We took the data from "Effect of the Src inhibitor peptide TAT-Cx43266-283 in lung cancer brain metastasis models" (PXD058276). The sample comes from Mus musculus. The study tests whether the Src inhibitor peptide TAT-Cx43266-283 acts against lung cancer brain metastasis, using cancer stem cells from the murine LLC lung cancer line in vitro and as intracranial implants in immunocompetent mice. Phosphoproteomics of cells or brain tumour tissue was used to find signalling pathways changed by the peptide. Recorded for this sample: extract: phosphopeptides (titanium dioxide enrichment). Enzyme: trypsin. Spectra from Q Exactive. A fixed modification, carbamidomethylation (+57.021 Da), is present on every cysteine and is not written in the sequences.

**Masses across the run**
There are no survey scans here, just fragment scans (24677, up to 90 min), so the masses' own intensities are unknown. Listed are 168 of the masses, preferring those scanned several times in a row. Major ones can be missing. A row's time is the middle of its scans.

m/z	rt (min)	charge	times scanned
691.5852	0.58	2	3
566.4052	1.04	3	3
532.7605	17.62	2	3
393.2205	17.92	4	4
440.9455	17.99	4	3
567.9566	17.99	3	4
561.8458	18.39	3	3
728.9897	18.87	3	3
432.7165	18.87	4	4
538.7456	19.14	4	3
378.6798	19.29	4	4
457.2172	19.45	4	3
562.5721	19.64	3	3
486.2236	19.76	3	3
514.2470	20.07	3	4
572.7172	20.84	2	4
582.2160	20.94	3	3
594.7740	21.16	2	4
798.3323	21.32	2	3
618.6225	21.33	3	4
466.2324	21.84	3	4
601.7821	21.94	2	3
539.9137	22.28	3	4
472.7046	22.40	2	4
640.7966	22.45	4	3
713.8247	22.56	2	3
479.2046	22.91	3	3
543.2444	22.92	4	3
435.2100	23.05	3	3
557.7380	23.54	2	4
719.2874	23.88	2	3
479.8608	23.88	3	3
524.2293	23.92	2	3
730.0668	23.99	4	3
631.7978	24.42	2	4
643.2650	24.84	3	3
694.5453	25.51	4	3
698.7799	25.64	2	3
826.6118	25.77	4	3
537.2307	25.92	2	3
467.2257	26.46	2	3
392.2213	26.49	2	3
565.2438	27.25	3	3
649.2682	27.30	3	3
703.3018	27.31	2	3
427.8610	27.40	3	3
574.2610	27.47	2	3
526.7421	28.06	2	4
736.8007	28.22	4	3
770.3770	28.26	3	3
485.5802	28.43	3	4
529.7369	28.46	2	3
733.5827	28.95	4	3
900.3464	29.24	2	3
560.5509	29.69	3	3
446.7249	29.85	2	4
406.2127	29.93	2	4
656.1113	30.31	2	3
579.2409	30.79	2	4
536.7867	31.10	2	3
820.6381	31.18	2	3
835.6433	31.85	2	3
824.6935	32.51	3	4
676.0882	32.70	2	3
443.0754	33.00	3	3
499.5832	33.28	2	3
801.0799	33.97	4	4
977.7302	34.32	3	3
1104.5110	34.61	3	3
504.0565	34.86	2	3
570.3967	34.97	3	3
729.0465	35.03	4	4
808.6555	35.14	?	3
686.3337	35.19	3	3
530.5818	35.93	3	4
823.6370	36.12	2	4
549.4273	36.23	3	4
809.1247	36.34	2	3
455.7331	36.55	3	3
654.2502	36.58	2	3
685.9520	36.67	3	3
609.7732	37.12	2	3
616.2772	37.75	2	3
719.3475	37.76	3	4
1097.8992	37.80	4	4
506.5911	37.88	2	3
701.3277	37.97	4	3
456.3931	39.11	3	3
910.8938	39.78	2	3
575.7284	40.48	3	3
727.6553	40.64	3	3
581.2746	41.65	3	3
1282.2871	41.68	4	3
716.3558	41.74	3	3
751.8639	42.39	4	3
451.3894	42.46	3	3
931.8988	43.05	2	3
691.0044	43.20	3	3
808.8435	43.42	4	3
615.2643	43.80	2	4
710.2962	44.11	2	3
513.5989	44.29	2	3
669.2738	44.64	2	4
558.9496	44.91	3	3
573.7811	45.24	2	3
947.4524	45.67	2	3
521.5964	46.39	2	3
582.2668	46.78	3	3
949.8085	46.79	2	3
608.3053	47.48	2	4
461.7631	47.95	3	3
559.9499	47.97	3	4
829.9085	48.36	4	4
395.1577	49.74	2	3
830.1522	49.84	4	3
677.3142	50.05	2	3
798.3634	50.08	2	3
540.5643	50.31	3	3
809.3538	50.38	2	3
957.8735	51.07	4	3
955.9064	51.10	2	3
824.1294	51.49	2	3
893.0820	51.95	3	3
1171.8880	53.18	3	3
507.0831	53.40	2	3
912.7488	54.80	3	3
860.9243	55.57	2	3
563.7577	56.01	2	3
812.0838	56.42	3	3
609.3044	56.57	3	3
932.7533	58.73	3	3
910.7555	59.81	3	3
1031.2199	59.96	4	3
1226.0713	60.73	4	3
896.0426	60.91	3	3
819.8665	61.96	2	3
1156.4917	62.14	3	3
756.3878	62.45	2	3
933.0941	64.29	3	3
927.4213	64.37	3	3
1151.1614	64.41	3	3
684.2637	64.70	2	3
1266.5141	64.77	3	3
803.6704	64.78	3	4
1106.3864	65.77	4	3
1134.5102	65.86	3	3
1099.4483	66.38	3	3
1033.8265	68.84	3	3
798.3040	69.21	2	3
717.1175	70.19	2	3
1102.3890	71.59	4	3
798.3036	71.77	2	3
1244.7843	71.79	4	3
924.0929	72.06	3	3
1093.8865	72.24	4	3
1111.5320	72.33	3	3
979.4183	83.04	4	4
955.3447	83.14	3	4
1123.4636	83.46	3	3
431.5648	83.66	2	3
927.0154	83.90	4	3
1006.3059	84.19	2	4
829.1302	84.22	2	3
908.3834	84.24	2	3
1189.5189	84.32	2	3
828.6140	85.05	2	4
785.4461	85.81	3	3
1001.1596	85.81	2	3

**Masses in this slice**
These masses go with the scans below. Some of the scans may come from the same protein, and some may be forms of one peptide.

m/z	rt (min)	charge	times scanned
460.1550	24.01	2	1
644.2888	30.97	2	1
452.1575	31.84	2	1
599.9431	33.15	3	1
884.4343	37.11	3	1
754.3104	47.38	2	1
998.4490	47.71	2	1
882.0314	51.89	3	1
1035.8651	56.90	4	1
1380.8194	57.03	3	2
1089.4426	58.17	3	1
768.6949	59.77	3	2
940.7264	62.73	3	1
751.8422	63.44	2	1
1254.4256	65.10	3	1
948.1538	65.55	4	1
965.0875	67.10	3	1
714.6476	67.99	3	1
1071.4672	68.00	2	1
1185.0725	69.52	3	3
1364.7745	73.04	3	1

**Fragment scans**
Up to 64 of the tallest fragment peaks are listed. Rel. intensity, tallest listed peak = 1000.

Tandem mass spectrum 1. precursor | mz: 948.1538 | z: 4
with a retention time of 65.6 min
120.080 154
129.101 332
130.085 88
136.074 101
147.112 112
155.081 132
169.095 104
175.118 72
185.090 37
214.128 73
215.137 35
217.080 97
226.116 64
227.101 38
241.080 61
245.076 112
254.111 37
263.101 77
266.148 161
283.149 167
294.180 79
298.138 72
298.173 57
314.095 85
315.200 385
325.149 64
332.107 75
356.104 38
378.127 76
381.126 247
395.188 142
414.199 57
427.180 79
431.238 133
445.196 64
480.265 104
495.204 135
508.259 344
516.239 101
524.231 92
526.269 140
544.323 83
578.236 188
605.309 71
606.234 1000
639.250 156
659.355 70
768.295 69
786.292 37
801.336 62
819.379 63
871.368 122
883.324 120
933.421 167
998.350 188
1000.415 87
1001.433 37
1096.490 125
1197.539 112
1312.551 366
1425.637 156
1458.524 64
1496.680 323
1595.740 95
Peaks accounted for:
m/z 120.080: immonium F
m/z 129.101: y1-H2O
m/z 130.085: y1-NH3
m/z 136.074: immonium Y
m/z 147.112: y1
m/z 169.095: int. PA
m/z 214.128: b2
m/z 215.137: int. TL
m/z 217.080: int. DT
m/z 226.116: int. PQ
m/z 245.076: int. ED
m/z 263.101: int. DF
m/z 266.148: int. PPA
m/z 283.149: b3-H3PO4
m/z 294.180: y2
m/z 298.138: int. PAE
m/z 314.095: int. DDT-H2O
m/z 332.107: int. DDT
m/z 378.127: int. DDF
m/z 381.126: b3
m/z 395.188: int. PPAE
m/z 427.180: b8-H2O^2
m/z 431.238: y3
m/z 508.259: b5-H3PO4
m/z 516.239: b10-H3PO4^2
m/z 524.231: int. PPAEE
m/z 544.323: y4
m/z 605.309: b6-H3PO4
m/z 606.234: b5
m/z 659.355: y5
m/z 819.379: y6
m/z 871.368: b8
m/z 933.421: y7
m/z 1000.415: b9
m/z 1096.490: y8
m/z 1197.539: y9
m/z 1312.551: y10
m/z 1425.637: y11
m/z 1496.680: y12
m/z 1595.740: y13
Shortlist:
  GRS[Phospho]PQPPAEEDEDDFDDTLVAIDTYNCDLHFK (confidence 99%)

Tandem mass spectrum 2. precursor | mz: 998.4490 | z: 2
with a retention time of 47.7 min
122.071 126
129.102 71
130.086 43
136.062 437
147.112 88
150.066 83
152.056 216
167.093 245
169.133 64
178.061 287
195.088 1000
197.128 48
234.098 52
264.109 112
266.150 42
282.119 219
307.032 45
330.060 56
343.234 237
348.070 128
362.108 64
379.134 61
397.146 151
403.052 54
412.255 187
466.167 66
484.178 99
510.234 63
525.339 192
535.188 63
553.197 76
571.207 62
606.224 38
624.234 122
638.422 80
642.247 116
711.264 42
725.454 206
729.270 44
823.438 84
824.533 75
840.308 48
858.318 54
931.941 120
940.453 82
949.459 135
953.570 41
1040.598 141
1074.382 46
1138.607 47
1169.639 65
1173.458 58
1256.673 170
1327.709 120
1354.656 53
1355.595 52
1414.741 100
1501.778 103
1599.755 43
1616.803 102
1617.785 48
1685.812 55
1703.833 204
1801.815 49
Peaks accounted for:
m/z 129.102: y1-H2O
m/z 130.086: y1-NH3
m/z 147.112: y1
m/z 167.093: a2
m/z 169.133: int. PV-CO
m/z 195.088: b2
m/z 197.128: int. PV
m/z 264.109: b3-H2O
m/z 282.119: b3
m/z 343.234: y3
m/z 379.134: b4-H2O
m/z 397.146: b4
m/z 412.255: y4-H3PO4
m/z 466.167: b5-H2O
m/z 484.178: b5
m/z 510.234: y4
m/z 525.339: y5-H3PO4
m/z 553.197: b6-H2O
m/z 571.207: b6
m/z 624.234: b7-H2O
m/z 638.422: y6-H3PO4
m/z 642.247: b7
m/z 711.264: b8-H2O
m/z 725.454: y7-H3PO4
m/z 729.270: b8
m/z 823.438: y7
m/z 824.533: y8-H3PO4
m/z 840.308: b9-H2O
m/z 858.318: b9
m/z 949.459: precursor-H3PO4^2
m/z 953.570: y9-H3PO4
m/z 1040.598: y10-H3PO4
m/z 1074.382: b11
m/z 1169.639: y11-H3PO4
m/z 1173.458: b12
m/z 1256.673: y12-H3PO4
m/z 1327.709: y13-H3PO4
m/z 1354.656: y12
m/z 1355.595: b14-H2O
m/z 1414.741: y14-H3PO4
m/z 1501.778: y15-H3PO4
m/z 1599.755: y15
m/z 1616.803: y16-H3PO4
m/z 1703.833: y17-H3PO4
m/z 1801.815: y17
Shortlist:
  GHSDSSASESEVSLLS[Phospho]PVK (confidence 99%)

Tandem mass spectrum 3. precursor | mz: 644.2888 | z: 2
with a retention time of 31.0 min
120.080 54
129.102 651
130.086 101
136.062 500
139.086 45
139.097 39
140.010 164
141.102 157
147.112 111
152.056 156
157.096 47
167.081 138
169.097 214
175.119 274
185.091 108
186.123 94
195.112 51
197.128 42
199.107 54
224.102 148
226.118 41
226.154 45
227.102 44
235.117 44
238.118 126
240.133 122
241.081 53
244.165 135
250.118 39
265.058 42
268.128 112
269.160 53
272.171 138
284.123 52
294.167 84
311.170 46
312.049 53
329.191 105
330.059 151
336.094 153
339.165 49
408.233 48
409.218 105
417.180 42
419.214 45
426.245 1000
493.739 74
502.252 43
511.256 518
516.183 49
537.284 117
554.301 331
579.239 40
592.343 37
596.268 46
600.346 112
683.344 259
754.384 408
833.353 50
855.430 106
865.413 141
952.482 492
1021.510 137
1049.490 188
Peaks accounted for:
m/z 141.102: a2
m/z 169.097: b2
m/z 175.119: y1
m/z 195.112: int. PP
m/z 199.107: int. PT
m/z 226.118: int. QP
m/z 238.118: b3-H3PO4
m/z 265.058: int. PS[Phospho]
m/z 329.191: y3
m/z 336.094: b3
m/z 408.233: y4-H2O
m/z 409.218: y4-NH3
m/z 419.214: y8-H2O^2
m/z 426.245: y4
m/z 511.256: y10-H3PO4^2
m/z 516.183: b5-H2O
m/z 554.301: y5
m/z 683.344: y6
m/z 754.384: y7
m/z 855.430: y8
m/z 952.482: y9
m/z 1021.510: y10-H3PO4
Shortlist:
  APS[Phospho]PTAEQPPGR (confidence 99%)

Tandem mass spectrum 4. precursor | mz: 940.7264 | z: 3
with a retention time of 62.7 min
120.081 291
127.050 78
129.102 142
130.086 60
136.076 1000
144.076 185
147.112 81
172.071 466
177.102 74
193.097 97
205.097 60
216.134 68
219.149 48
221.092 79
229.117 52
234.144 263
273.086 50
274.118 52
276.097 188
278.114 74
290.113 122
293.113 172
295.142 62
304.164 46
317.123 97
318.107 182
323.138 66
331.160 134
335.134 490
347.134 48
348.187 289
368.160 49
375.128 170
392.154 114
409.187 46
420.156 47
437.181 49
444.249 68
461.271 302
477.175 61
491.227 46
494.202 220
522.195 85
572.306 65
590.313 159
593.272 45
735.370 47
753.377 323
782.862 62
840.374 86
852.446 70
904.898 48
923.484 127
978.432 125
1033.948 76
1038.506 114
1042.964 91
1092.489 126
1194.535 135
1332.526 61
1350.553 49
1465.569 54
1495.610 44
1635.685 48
Peaks accounted for:
m/z 120.081: immonium F
m/z 129.102: y1-H2O
m/z 130.086: y1-NH3
m/z 136.076: immonium Y
m/z 144.076: a2
m/z 147.112: y1
m/z 172.071: b2
m/z 177.102: int. GF-CO
m/z 193.097: int. GY-CO
m/z 205.097: int. GF
m/z 216.134: y2-H2O
m/z 221.092: int. GY
m/z 229.117: int. VE
m/z 234.144: y2
m/z 278.114: int. GYG
m/z 293.113: int. YE
m/z 304.164: int. GFV
m/z 317.123: b3-H2O
m/z 318.107: b3-NH3
m/z 331.160: y3-NH3
m/z 335.134: b3
m/z 348.187: y3
m/z 368.160: int. YGF
m/z 375.128: b4-NH3
m/z 392.154: b4
m/z 444.249: y4-NH3
m/z 461.271: y4
m/z 522.195: b5-NH3
m/z 572.306: y5-H2O
m/z 590.313: y5
m/z 735.370: y6-H2O
m/z 753.377: y6
m/z 782.862: y14-H3PO4^2
m/z 840.374: y15-H3PO4^2
m/z 852.446: y7
m/z 904.898: y16-H3PO4^2
m/z 923.484: y8
m/z 978.432: y17-H3PO4^2
m/z 1038.506: y9
m/z 1092.489: y19-H3PO4^2
m/z 1194.535: y21-H3PO4^2
Shortlist:
  NGYGFVEFEDS[Phospho]RDADDAVYELNSK (confidence 99%)

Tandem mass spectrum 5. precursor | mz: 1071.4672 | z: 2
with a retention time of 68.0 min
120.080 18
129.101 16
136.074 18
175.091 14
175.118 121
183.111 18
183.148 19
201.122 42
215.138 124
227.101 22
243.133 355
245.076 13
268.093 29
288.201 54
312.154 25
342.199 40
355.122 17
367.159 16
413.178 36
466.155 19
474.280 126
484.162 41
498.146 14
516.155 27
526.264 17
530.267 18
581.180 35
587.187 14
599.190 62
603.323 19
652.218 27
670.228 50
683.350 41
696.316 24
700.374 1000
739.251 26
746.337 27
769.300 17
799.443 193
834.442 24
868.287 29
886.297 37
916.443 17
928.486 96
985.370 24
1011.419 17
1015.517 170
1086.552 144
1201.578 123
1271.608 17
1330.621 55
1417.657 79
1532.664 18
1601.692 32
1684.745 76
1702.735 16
Peaks accounted for:
m/z 175.118: y1
m/z 183.111: int. VT-H2O
m/z 201.122: int. VT
m/z 215.138: a2
m/z 227.101: int. PE
m/z 243.133: b2
m/z 245.076: int. ED
m/z 288.201: y2
m/z 342.199: b3
m/z 413.178: int. PEW
m/z 474.280: y3
m/z 526.264: int. PEWL
m/z 603.323: y4
m/z 683.350: y5-NH3
m/z 700.374: y5
m/z 799.443: y6
m/z 928.486: y7
m/z 1015.517: y8
m/z 1086.552: y9
m/z 1201.578: y10
m/z 1330.621: y11
m/z 1417.657: y12
m/z 1601.692: y14-H3PO4
m/z 1702.735: y15-H3PO4
Shortlist:
  LEVTS[Phospho]DSEDASEVPEWLR (confidence 75%)
  LEVT[Phospho]SDSEDASEVPEWLR (confidence 20%)
Positional isomers that this scan does not fully resolve.

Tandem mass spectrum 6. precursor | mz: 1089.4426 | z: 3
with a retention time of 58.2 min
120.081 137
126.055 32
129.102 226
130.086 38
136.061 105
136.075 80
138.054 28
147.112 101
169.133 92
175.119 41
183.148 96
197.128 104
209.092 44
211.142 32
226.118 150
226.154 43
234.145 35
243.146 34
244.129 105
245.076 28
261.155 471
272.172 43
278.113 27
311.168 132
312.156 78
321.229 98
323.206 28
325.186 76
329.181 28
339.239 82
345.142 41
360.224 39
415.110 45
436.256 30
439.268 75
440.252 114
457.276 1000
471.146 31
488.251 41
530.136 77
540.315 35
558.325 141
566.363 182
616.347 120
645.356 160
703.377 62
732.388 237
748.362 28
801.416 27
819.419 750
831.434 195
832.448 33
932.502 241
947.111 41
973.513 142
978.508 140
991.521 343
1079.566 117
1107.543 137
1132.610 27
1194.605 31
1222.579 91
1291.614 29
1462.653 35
Peaks accounted for:
m/z 120.081: immonium F
m/z 129.102: y1-H2O
m/z 130.086: y1-NH3
m/z 136.075: immonium Y
m/z 147.112: y1
m/z 169.133: int. PV-CO
m/z 183.148: int. PI-CO
m/z 197.128: int. PV
m/z 211.142: int. PI
m/z 226.154: b2
m/z 243.146: y2-H2O
m/z 244.129: y2-NH3
m/z 245.076: int. ED
m/z 261.155: y2
m/z 278.113: int. NY
m/z 321.229: b3-H2O
m/z 325.186: int. PIN
m/z 339.239: b3
m/z 360.224: y3
m/z 436.256: b4-NH3
m/z 439.268: y4-H2O
m/z 440.252: y4-NH3
m/z 457.276: y4
m/z 488.251: int. PINY
m/z 540.315: y5-H2O
m/z 558.325: y5
m/z 616.347: b5
m/z 645.356: y6
m/z 703.377: b6
m/z 732.388: y7
m/z 801.416: y8-H2O
m/z 819.419: y8
m/z 831.434: b7
m/z 932.502: y9
m/z 978.508: b8
m/z 1079.566: y10
m/z 1107.543: b9
m/z 1194.605: y11
m/z 1222.579: b10
m/z 1462.653: b13-H3PO4
Shortlist:
  KPINYSQFEDS[Phospho]GNDS[Phospho]DDDFISSSTPVNK (confidence 99%)

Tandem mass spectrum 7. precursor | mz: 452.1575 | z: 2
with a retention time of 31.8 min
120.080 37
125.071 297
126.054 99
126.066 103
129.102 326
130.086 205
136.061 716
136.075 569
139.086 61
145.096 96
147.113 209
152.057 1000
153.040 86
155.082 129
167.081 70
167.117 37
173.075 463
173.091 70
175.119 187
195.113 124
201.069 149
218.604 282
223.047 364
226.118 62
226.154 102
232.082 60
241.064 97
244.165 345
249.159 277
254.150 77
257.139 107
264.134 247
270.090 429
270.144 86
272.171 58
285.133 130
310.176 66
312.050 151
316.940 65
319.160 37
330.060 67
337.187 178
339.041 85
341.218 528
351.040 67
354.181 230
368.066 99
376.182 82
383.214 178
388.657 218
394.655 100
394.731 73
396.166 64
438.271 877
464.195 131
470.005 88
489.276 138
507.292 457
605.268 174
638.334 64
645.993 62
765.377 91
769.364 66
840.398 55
Peaks accounted for:
m/z 129.102: y1-H2O
m/z 130.086: y1-NH3
m/z 147.113: y1
m/z 201.069: b2-H3PO4
m/z 226.154: y2-H2O
m/z 244.165: y2
m/z 254.150: y5-H3PO4^2
m/z 341.218: y3
m/z 368.066: b3-H3PO4
m/z 438.271: y4
m/z 507.292: y5-H3PO4
m/z 605.268: y5
m/z 638.334: y6-H3PO4
Shortlist:
  S[Phospho]MS[Phospho]PPPK (confidence 99%)

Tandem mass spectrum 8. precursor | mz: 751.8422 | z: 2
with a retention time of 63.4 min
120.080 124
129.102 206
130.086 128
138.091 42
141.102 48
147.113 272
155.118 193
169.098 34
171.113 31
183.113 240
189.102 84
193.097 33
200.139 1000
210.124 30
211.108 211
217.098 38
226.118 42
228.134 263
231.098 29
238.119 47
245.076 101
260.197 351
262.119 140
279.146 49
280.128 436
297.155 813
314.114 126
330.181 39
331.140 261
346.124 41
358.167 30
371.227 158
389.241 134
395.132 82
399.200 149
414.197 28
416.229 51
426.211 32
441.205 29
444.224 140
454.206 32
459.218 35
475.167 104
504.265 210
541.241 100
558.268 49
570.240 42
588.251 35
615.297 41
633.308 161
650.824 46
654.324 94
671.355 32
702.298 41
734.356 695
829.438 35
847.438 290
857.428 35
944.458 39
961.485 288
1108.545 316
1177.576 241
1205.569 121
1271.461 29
Peaks accounted for:
m/z 120.080: immonium F
m/z 129.102: y1-H2O
m/z 130.086: y1-NH3
m/z 147.113: y1
m/z 200.139: a2
m/z 210.124: b2-H2O
m/z 211.108: b2-NH3
m/z 228.134: b2
m/z 231.098: int. TE
m/z 245.076: int. ED
m/z 260.197: y2
m/z 262.119: int. FN
m/z 297.155: b3-H3PO4
m/z 346.124: int. TED
m/z 371.227: y3-H2O
m/z 389.241: y3
m/z 395.132: b3
m/z 444.224: b4-H3PO4
m/z 475.167: int. TEDE
m/z 504.265: y4
m/z 558.268: b5-H3PO4
m/z 615.297: y5-H2O
m/z 633.308: y5
m/z 671.355: b6-H3PO4
m/z 734.356: y6
m/z 829.438: y7-H2O
m/z 847.438: y7
m/z 944.458: y8-NH3
m/z 961.485: y8
m/z 1108.545: y9
m/z 1177.576: y10-H3PO4
Shortlist:
  NLS[Phospho]FNITEDELK (confidence 99%)

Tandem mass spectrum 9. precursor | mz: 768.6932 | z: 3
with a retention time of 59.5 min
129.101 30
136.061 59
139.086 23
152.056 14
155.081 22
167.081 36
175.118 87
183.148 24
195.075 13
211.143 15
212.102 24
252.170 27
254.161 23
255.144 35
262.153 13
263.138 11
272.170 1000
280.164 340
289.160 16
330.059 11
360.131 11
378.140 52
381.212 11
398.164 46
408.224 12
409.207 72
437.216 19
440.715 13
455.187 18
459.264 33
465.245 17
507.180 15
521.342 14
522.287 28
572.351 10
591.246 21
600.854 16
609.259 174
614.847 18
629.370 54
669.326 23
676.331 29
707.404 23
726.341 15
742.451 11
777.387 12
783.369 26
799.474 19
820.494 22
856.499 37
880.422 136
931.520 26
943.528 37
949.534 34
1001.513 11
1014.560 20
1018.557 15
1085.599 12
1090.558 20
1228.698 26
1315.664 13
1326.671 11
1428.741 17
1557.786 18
Peaks accounted for:
m/z 155.081: int. PG
m/z 167.081: b2-H3PO4
m/z 175.118: y1
m/z 183.148: int. PL-CO
m/z 211.143: int. PL
m/z 212.102: int. PGG
m/z 254.161: y2-H2O
m/z 255.144: y2-NH3
m/z 272.170: y2
m/z 280.164: b3-H3PO4
m/z 360.131: b3-H2O
m/z 378.140: b3
m/z 398.164: int. PGAGD
m/z 409.207: b4-H3PO4
m/z 440.715: y10^2
m/z 507.180: b4
m/z 522.287: b5-H3PO4
m/z 669.326: y7
m/z 726.341: y8
m/z 783.369: y9
m/z 880.422: y10
m/z 949.534: b9-H3PO4
m/z 1090.558: y12
m/z 1326.671: b12-H3PO4
Shortlist:
  S[Phospho]PLELGEKLS[Phospho]PLPGGPGAGDPR (confidence 99%)

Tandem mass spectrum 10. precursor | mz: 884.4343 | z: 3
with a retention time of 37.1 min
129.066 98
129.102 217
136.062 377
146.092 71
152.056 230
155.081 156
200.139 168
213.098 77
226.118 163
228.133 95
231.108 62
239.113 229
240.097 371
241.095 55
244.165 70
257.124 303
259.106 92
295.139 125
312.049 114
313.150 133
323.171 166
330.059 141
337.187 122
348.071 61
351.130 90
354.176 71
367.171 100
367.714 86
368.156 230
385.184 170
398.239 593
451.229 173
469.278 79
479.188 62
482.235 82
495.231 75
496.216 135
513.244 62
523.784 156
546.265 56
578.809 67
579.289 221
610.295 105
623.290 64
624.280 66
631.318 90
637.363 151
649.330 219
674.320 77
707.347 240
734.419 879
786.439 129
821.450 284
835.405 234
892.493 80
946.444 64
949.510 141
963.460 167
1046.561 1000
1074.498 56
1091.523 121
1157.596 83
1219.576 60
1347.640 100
Peaks accounted for: none
Shortlist: no reliable match

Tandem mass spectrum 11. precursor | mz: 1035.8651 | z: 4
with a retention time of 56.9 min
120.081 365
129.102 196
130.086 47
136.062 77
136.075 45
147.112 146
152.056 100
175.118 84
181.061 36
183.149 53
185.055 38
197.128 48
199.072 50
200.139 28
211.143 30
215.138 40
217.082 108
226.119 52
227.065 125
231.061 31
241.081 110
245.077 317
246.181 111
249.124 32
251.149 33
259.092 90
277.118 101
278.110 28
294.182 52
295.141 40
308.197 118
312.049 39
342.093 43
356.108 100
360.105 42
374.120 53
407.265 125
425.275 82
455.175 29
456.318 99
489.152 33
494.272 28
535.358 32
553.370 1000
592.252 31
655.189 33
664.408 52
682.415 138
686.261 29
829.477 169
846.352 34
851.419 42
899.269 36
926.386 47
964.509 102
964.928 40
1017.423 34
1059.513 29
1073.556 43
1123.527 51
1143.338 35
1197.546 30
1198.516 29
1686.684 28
Peaks accounted for:
m/z 120.081: immonium F
m/z 129.102: y1-H2O
m/z 130.086: y1-NH3
m/z 147.112: y1
m/z 183.149: int. PI-CO
m/z 211.143: int. PI
m/z 217.082: int. ED-CO
m/z 227.065: int. ED-H2O
m/z 231.061: int. DD
m/z 241.081: int. EE-H2O
m/z 245.077: int. ED
m/z 246.181: y2
m/z 249.124: int. EF-CO
m/z 259.092: int. EE
m/z 277.118: int. EF
m/z 308.197: int. PPI
m/z 342.093: int. DED-H2O
m/z 356.108: int. EDE-H2O
m/z 360.105: int. DED
m/z 374.120: int. EDE
m/z 407.265: int. PPIV
m/z 456.318: y4
m/z 553.370: y5
m/z 655.189: b5
m/z 664.408: y6-H2O
m/z 682.415: y6
m/z 686.261: b6-H3PO4
m/z 829.477: y7
m/z 899.269: b7
m/z 1073.556: y9
m/z 1143.338: b9
Shortlist:
  KEDS[Phospho]DEDEDEEDEDDSDEDEDDEEEDEFEPPIVK (confidence 90%)

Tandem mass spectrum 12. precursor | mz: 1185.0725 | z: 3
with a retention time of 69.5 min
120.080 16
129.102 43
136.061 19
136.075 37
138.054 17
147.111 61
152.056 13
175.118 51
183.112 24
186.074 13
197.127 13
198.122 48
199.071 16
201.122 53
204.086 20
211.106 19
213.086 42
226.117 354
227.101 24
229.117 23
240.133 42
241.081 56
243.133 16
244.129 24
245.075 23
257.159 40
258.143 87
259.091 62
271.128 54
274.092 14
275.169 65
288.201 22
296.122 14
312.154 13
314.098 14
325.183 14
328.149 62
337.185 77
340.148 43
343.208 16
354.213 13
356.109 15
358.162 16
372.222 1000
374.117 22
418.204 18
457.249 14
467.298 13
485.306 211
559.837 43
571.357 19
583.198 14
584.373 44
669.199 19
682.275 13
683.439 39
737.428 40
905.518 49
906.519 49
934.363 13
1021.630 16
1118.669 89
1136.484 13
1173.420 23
Peaks accounted for:
m/z 129.102: y1-H2O
m/z 147.111: y1
m/z 198.122: int. PQ-CO
m/z 201.122: a2
m/z 211.106: b2-H2O
m/z 226.117: int. PQ
m/z 229.117: b2
m/z 241.081: int. EE-H2O
m/z 245.075: int. ED
m/z 257.159: y2-H2O
m/z 258.143: y2-NH3
m/z 259.091: int. EE
m/z 275.169: y2
m/z 340.148: b3-H2O
m/z 354.213: y3-H2O
m/z 356.109: int. EED-H2O
m/z 358.162: b3
m/z 372.222: y3
m/z 374.117: int. EED
m/z 467.298: y4-H2O
m/z 485.306: y4
m/z 584.373: y5
m/z 683.439: y6
Shortlist:
  EVEEDS[Phospho]EDEEMSEDEDDS[Phospho]S[Phospho]GEEEVVIPQK (confidence 40%)
  EVEEDS[Phospho]EDEEMS[Phospho]EDEDDSS[Phospho]GEEEVVIPQK (confidence 20%)
  EVEEDS[Phospho]EDEEMS[Phospho]EDEDDS[Phospho]SGEEEVVIPQK (confidence 15%)
  EVEEDSEDEEMS[Phospho]EDEDDS[Phospho]S[Phospho]GEEEVVIPQK (confidence 10%)
  other (confidence 15%)
Positional isomers that this scan does not fully resolve.

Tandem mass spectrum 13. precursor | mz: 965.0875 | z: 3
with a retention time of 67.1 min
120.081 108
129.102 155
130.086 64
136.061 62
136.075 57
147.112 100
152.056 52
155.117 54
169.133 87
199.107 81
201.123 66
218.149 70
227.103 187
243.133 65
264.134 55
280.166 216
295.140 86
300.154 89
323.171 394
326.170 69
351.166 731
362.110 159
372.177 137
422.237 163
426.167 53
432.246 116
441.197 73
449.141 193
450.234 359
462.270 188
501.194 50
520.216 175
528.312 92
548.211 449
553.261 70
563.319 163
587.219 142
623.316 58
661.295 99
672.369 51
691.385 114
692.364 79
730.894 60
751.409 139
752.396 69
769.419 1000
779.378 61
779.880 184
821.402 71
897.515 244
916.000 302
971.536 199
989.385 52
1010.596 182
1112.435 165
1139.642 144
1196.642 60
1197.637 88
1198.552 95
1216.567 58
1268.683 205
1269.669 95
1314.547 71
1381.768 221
Peaks accounted for:
m/z 120.081: immonium F
m/z 129.102: y1-H2O
m/z 130.086: y1-NH3
m/z 136.075: immonium Y
m/z 147.112: y1
m/z 426.167: b3
m/z 432.246: y4
m/z 989.385: y9
m/z 1112.435: b8
m/z 1216.567: y12-H3PO4
m/z 1314.547: y12
Shortlist:
  YDFWDQQEPVTVAPEVDTSSS[Phospho]PTSK (confidence 45%)
  YDFWDQQEPVTVAPEVDTSS[Phospho]SPTSK (confidence 20%)
  YDFWDQQEPVTVAPEVDTS[Phospho]SSPTSK (confidence 15%)
  YDFWDQQEPVTVAPEVDT[Phospho]SSSPTSK (confidence 5%)
Positional isomers that this scan does not fully resolve.

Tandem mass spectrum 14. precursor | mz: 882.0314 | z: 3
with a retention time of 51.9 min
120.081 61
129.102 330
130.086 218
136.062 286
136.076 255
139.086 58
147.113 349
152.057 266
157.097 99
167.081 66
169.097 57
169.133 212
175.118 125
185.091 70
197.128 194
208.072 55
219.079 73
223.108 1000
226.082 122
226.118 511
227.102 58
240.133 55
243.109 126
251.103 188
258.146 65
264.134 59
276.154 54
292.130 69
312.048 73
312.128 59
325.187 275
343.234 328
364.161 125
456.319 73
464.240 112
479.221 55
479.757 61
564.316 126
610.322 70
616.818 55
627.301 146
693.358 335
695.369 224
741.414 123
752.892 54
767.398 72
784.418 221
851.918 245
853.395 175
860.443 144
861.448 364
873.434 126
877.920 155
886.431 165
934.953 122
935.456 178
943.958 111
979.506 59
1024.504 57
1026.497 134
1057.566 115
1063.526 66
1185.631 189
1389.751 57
Peaks accounted for:
m/z 129.102: y1-H2O
m/z 130.086: y1-NH3
m/z 136.076: immonium Y
m/z 147.113: y1
m/z 223.108: a2
m/z 251.103: b2
m/z 258.146: y2-H2O
m/z 276.154: y2
m/z 464.240: y4
m/z 610.322: y10^2
m/z 627.301: y5
m/z 695.369: y12^2
m/z 752.892: y13^2
m/z 851.918: y15-H3PO4^2
m/z 853.395: y7
m/z 943.958: y17-H3PO4^2
m/z 1063.526: y9
m/z 1389.751: y12
Shortlist:
  SYQNS[Phospho]PSS[Phospho]EDGIRPLPEYSTEK (confidence 90%)
  SYQNS[Phospho]PS[Phospho]SEDGIRPLPEYSTEK (confidence 10%)
Positional isomers that this scan does not fully resolve.

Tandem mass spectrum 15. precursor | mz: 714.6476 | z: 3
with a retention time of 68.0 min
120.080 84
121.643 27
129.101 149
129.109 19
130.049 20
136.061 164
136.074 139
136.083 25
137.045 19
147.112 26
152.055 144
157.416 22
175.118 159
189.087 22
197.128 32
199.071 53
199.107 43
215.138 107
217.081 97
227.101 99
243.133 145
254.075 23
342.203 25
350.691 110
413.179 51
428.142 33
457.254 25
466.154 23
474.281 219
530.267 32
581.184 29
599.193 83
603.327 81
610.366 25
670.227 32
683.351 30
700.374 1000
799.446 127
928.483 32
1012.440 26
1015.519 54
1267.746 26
Peaks accounted for:
m/z 175.118: y1
m/z 189.087: int. TS
m/z 197.128: int. VP
m/z 199.071: int. SE-H2O
m/z 199.107: int. PE-CO
m/z 215.138: a2
m/z 217.081: int. SE
m/z 227.101: int. PE
m/z 243.133: b2
m/z 342.203: b3
m/z 350.691: y5^2
m/z 413.179: int. PEW
m/z 457.254: y3-NH3
m/z 474.281: y3
m/z 603.327: y4
m/z 683.351: y5-NH3
m/z 700.374: y5
m/z 799.446: y6
m/z 928.483: y7
m/z 1015.519: y8
Shortlist:
  LEVTSDS[Phospho]EDASEVPEWLR (confidence 45%)
  LEVTS[Phospho]DSEDASEVPEWLR (confidence 35%)
  LEVT[Phospho]SDSEDASEVPEWLR (confidence 15%)
Positional isomers that this scan does not fully resolve.

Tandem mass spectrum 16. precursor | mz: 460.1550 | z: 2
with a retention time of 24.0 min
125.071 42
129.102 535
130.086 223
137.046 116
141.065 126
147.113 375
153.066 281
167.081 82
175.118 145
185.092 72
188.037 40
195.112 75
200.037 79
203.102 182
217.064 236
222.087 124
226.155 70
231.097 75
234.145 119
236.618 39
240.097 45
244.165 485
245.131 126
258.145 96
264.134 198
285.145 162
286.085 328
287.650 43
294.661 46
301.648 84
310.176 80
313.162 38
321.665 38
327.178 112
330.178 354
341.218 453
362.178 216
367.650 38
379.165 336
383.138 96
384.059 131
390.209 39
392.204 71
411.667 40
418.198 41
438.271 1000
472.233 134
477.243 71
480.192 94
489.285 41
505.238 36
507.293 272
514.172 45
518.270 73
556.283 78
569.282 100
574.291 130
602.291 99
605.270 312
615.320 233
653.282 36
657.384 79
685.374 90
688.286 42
Compared with scan 7, the neutral mass is about 15.99 Da heavier. The peaks in common include that scan's y1, y2, y3, y4 and y5.
Peaks accounted for:
m/z 129.102: y1-H2O
m/z 130.086: y1-NH3
m/z 147.113: y1
m/z 217.064: b2-H3PO4
m/z 226.155: y2-H2O
m/z 244.165: y2
m/z 341.218: y3
m/z 367.650: y6-H2O^2
m/z 384.059: b3-H3PO4
m/z 438.271: y4
m/z 507.293: y5-H3PO4
m/z 605.270: y5
Shortlist:
  S[Phospho]M[Oxidation]S[Phospho]PPPK (confidence 99%)

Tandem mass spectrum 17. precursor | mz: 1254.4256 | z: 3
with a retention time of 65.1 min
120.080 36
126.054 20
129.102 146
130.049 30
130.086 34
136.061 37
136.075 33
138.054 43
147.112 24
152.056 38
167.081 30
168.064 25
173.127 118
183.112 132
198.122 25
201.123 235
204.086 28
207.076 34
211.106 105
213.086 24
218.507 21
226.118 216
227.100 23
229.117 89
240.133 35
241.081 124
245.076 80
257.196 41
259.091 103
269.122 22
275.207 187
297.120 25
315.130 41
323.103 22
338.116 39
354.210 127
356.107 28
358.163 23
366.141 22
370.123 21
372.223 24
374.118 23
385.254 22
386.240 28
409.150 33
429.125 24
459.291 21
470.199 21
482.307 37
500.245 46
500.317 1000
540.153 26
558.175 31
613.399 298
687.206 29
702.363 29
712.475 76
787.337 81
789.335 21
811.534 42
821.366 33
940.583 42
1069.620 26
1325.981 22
Peaks accounted for:
m/z 129.102: y1-H2O
m/z 130.086: y1-NH3
m/z 147.112: y1
m/z 198.122: int. PQ-CO
m/z 201.123: a2
m/z 211.106: b2-H2O
m/z 226.118: int. PQ
m/z 229.117: b2
m/z 241.081: int. EE-H2O
m/z 245.076: int. ED
m/z 257.196: y2-H2O
m/z 259.091: int. EE
m/z 275.207: y2
m/z 354.210: int. PQK
m/z 356.107: int. EED-H2O
m/z 358.163: b3
m/z 374.118: int. EED
m/z 385.254: y3-H2O
m/z 386.240: y3-NH3
m/z 482.307: y4-H2O
m/z 500.317: y4
m/z 613.399: y5
m/z 712.475: y6
m/z 811.534: y7
m/z 940.583: y8
m/z 1069.620: y9
m/z 1325.981: y22-H3PO4^2
Shortlist:
  EVEEDS[Phospho]EDEEMS[Phospho]EDEDDS[Phospho]S[Phospho]GEEEVVIPQKK (confidence 80%)
  other (confidence 20%)

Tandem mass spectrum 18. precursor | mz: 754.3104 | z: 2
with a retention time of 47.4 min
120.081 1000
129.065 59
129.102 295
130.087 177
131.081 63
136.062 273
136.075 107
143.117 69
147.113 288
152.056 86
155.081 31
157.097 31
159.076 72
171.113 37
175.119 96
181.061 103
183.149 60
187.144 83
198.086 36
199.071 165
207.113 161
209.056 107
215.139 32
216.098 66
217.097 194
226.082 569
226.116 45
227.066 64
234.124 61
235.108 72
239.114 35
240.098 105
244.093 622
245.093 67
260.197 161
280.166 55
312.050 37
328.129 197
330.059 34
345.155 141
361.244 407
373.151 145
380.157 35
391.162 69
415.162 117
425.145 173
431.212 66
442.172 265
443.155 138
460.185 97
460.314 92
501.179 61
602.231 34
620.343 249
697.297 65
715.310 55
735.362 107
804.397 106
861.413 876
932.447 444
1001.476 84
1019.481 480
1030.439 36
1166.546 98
Peaks accounted for:
m/z 120.081: immonium F
m/z 129.065: int. AG
m/z 129.102: y1-H2O
m/z 130.087: y1-NH3
m/z 131.081: int. SA-CO
m/z 147.113: y1
m/z 159.076: int. SA
m/z 187.144: int. TL-CO
m/z 207.113: int. FS-CO
m/z 215.139: int. TL
m/z 216.098: a2
m/z 217.097: int. FS-H2O
m/z 226.082: b2-H2O
m/z 227.066: b2-NH3
m/z 235.108: int. FS
m/z 244.093: b2
m/z 260.197: y2
m/z 361.244: y3
m/z 373.151: b3-H2O
m/z 391.162: b3
m/z 431.212: y8-H3PO4^2
m/z 460.185: b4-H2O
m/z 460.314: y4
m/z 620.343: y5
m/z 804.397: y7-H3PO4
m/z 861.413: y8-H3PO4
m/z 932.447: y9-H3PO4
m/z 1019.481: y10-H3PO4
m/z 1166.546: y11-H3PO4
Shortlist:
  ENFSAGS[Phospho]DCVTLK (confidence 99%)

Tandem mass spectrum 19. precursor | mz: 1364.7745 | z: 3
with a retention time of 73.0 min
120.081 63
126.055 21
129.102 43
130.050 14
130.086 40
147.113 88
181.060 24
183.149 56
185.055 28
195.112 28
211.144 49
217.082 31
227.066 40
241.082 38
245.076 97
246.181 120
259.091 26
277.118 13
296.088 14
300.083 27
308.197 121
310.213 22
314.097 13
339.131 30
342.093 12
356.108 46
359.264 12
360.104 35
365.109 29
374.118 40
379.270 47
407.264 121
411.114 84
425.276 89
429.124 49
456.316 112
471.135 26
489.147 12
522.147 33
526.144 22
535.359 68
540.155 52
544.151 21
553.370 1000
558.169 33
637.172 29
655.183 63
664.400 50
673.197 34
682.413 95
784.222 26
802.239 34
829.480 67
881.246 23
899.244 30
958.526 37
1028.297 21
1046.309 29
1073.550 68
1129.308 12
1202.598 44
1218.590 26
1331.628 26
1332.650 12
Relative to scan 11, the neutral mass is about 48.13 Da lighter. The peaks in common include scan 11's y1, y2, y4, y5, y6, y7 and y9.
Peaks accounted for:
m/z 120.081: immonium F
m/z 129.102: y1-H2O
m/z 130.086: y1-NH3
m/z 147.113: y1
m/z 183.149: int. PI-CO
m/z 195.112: int. PP
m/z 211.144: int. PI
m/z 217.082: a2
m/z 227.066: b2-H2O
m/z 241.082: int. EE-H2O
m/z 245.076: b2
m/z 246.181: y2
m/z 259.091: int. EE
m/z 277.118: int. EF
m/z 308.197: int. PPI
m/z 310.213: int. PIV
m/z 314.097: b3-H3PO4
m/z 342.093: int. DED-H2O
m/z 356.108: int. EDE-H2O
m/z 359.264: y3
m/z 360.104: int. DED
m/z 374.118: int. EDE
m/z 407.264: int. PPIV
m/z 429.124: b4-H3PO4
m/z 456.316: y4
m/z 489.147: int. DEDE
m/z 553.370: y5
m/z 558.169: b5-H3PO4
m/z 664.400: y6-H2O
m/z 673.197: b6-H3PO4
m/z 682.413: y6
m/z 802.239: b7-H3PO4
m/z 829.480: y7
m/z 958.526: y8
m/z 1046.309: b9-H3PO4
m/z 1073.550: y9
m/z 1202.598: y10
m/z 1331.628: y11
Shortlist:
  EDS[Phospho]DEDEDEEDEDDS[Phospho]DEDEDDEEEDEFEPPIVK (confidence 99%)

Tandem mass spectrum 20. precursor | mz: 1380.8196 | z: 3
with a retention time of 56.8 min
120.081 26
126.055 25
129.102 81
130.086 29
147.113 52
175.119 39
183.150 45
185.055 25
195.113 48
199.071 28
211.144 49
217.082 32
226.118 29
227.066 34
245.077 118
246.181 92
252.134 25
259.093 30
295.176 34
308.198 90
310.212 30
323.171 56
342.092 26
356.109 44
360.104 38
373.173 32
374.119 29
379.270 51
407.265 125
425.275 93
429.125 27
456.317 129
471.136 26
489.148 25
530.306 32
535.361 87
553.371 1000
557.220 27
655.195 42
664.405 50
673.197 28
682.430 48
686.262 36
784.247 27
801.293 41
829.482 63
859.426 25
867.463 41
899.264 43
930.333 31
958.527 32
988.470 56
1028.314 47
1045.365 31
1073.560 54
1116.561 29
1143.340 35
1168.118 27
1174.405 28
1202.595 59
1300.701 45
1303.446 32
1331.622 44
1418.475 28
The same neutral mass as scan 11, in a different charge state and at about the same time. Shared peaks include scan 11's b7, b9, y1, y2, y4, y5, y7 and y9.
Peaks accounted for:
m/z 120.081: immonium F
m/z 129.102: y1-H2O
m/z 130.086: y1-NH3
m/z 147.113: y1
m/z 183.150: int. PI-CO
m/z 195.113: int. PP
m/z 211.144: int. PI
m/z 217.082: int. ED-CO
m/z 227.066: int. ED-H2O
m/z 245.077: int. ED
m/z 246.181: y2
m/z 259.093: int. EE
m/z 308.198: int. PPI
m/z 310.212: int. PIV
m/z 342.092: int. DED-H2O
m/z 356.109: int. EDE-H2O
m/z 360.104: int. DED
m/z 373.173: b3
m/z 374.119: int. EDE
m/z 407.265: int. PPIV
m/z 456.317: y4
m/z 489.148: int. DEDE
m/z 553.371: y5
m/z 557.220: b5-H3PO4
m/z 655.195: b5
m/z 664.405: y6-H2O
m/z 686.262: b6-H3PO4
m/z 784.247: b6
m/z 801.293: b7-H3PO4
m/z 829.482: y7
m/z 899.264: b7
m/z 930.333: b8-H3PO4
m/z 958.527: y8
m/z 1028.314: b8
m/z 1045.365: b9-H3PO4
m/z 1073.560: y9
m/z 1143.340: b9
m/z 1174.405: b10-H3PO4
m/z 1202.595: y10
m/z 1303.446: b11-H3PO4
m/z 1331.622: y11
m/z 1418.475: b12-H3PO4
Shortlist:
  KEDS[Phospho]DEDEDEEDEDDSDEDEDDEEEDEFEPPIVK (confidence 99%)

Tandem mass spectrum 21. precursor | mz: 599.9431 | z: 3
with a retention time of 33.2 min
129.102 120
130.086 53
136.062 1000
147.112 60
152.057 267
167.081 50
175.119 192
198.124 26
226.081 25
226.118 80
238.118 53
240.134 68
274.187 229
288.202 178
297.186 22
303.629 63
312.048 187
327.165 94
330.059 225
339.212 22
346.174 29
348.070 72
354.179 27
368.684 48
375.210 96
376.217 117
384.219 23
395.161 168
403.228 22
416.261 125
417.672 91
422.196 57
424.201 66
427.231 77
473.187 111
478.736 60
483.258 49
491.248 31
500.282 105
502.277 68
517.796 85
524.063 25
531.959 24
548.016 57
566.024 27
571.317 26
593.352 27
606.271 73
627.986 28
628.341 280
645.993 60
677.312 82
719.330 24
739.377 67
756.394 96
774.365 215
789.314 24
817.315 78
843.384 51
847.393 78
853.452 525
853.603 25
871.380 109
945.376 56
Peaks accounted for:
m/z 175.119: y1
m/z 226.118: int. GAP
m/z 274.187: y2
m/z 303.629: b5-H3PO4^2
m/z 354.179: int. QPQ
m/z 403.228: y3
m/z 424.201: b7-H3PO4^2
m/z 427.231: y8^2
m/z 473.187: b7^2
m/z 483.258: y4-NH3
m/z 500.282: y4
m/z 571.317: y5
m/z 628.341: y6
m/z 719.330: b6-H3PO4
m/z 739.377: y7-NH3
m/z 756.394: y7
m/z 789.314: a6
m/z 817.315: b6
m/z 847.393: b7-H3PO4
m/z 853.452: y8
m/z 945.376: b7
Shortlist:
  RRS[Phospho]S[Phospho]GLQPQGAPEVR (confidence 99%)

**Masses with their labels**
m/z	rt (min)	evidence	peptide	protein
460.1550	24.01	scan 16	S[Phospho]M[Oxidation]S[Phospho]PPPK	Srsf6
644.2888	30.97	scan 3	APS[Phospho]PTAEQPPGR	Nab2
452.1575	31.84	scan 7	S[Phospho]MS[Phospho]PPPK	Srsf6
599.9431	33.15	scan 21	RRS[Phospho]S[Phospho]GLQPQGAPEVR	Kif13b
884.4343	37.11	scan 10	unassigned	-
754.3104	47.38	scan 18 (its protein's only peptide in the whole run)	ENFSAGS[Phospho]DCVTLK	Fam110c (rests on one peptide)
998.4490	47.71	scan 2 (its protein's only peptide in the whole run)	GHSDSSASESEVSLLS[Phospho]PVK	Ppp4r2 (rests on one peptide)
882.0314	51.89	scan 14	SYQNS[Phospho]PSS[Phospho]EDGIRPLPEYSTEK (site uncertain)	Med1
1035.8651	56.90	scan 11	KEDS[Phospho]DEDEDEEDEDDSDEDEDDEEEDEFEPPIVK	Ncl
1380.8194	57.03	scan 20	KEDS[Phospho]DEDEDEEDEDDSDEDEDDEEEDEFEPPIVK	Ncl
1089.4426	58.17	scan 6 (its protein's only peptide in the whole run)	KPINYSQFEDS[Phospho]GNDS[Phospho]DDDFISSSTPVNK	Rad51ap1 (rests on one peptide)
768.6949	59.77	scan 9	S[Phospho]PLELGEKLS[Phospho]PLPGGPGAGDPR	Nab2
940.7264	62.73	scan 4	NGYGFVEFEDS[Phospho]RDADDAVYELNSK	Srsf6
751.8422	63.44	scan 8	NLS[Phospho]FNITEDELK	Ncl
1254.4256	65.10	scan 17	EVEEDS[Phospho]EDEEMS[Phospho]EDEDDS[Phospho]S[Phospho]GEEEVVIPQKK (uncertain)	Ncl, if the peptide is right
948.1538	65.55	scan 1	GRS[Phospho]PQPPAEEDEDDFDDTLVAIDTYNCDLHFK	Hnrnpul1
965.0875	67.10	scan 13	YDFWDQQEPVTVAPEVDTSSS[Phospho]PTSK (site uncertain)	Kif13b
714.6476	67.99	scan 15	LEVTSDS[Phospho]EDASEVPEWLR (site uncertain)	Kif13b
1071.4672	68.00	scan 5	LEVTS[Phospho]DSEDASEVPEWLR (site uncertain)	Kif13b
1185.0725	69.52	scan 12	EVEEDS[Phospho]EDEEMSEDEDDS[Phospho]S[Phospho]GEEEVVIPQK (site uncertain)	Ncl
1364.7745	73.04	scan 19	EDS[Phospho]DEDEDEEDEDDS[Phospho]DEDEDDEEEDEFEPPIVK	Ncl

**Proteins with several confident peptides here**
- Scans 3 and 9: 2 peptides of NGFI-A-binding protein 2 (Nab2, Q61127). These scans cover residues 4-15 and 162-183 of its 525 residues.
- Scans 4, 7 and 16: 2 peptides of Serine/arginine-rich splicing factor 6 (Srsf6, Q3TWW8). These scans cover residues 35-58 and 314-320 of its 339 residues.
- Scans 5, 13, 15 and 21: 3 peptides of Kinesin family member 13B (Kif13b, A0A286YCV9). These scans cover residues 892-916, 1705-1722 and 1796-1810 of its 1847 residues.
- Scans 8, 11, 12, 19 and 20: 4 peptides of Nucleolin (Ncl, P09405). These scans cover residues 23-51, 142-175 and 401-412 of its 707 residues. Scan 17 may belong here too.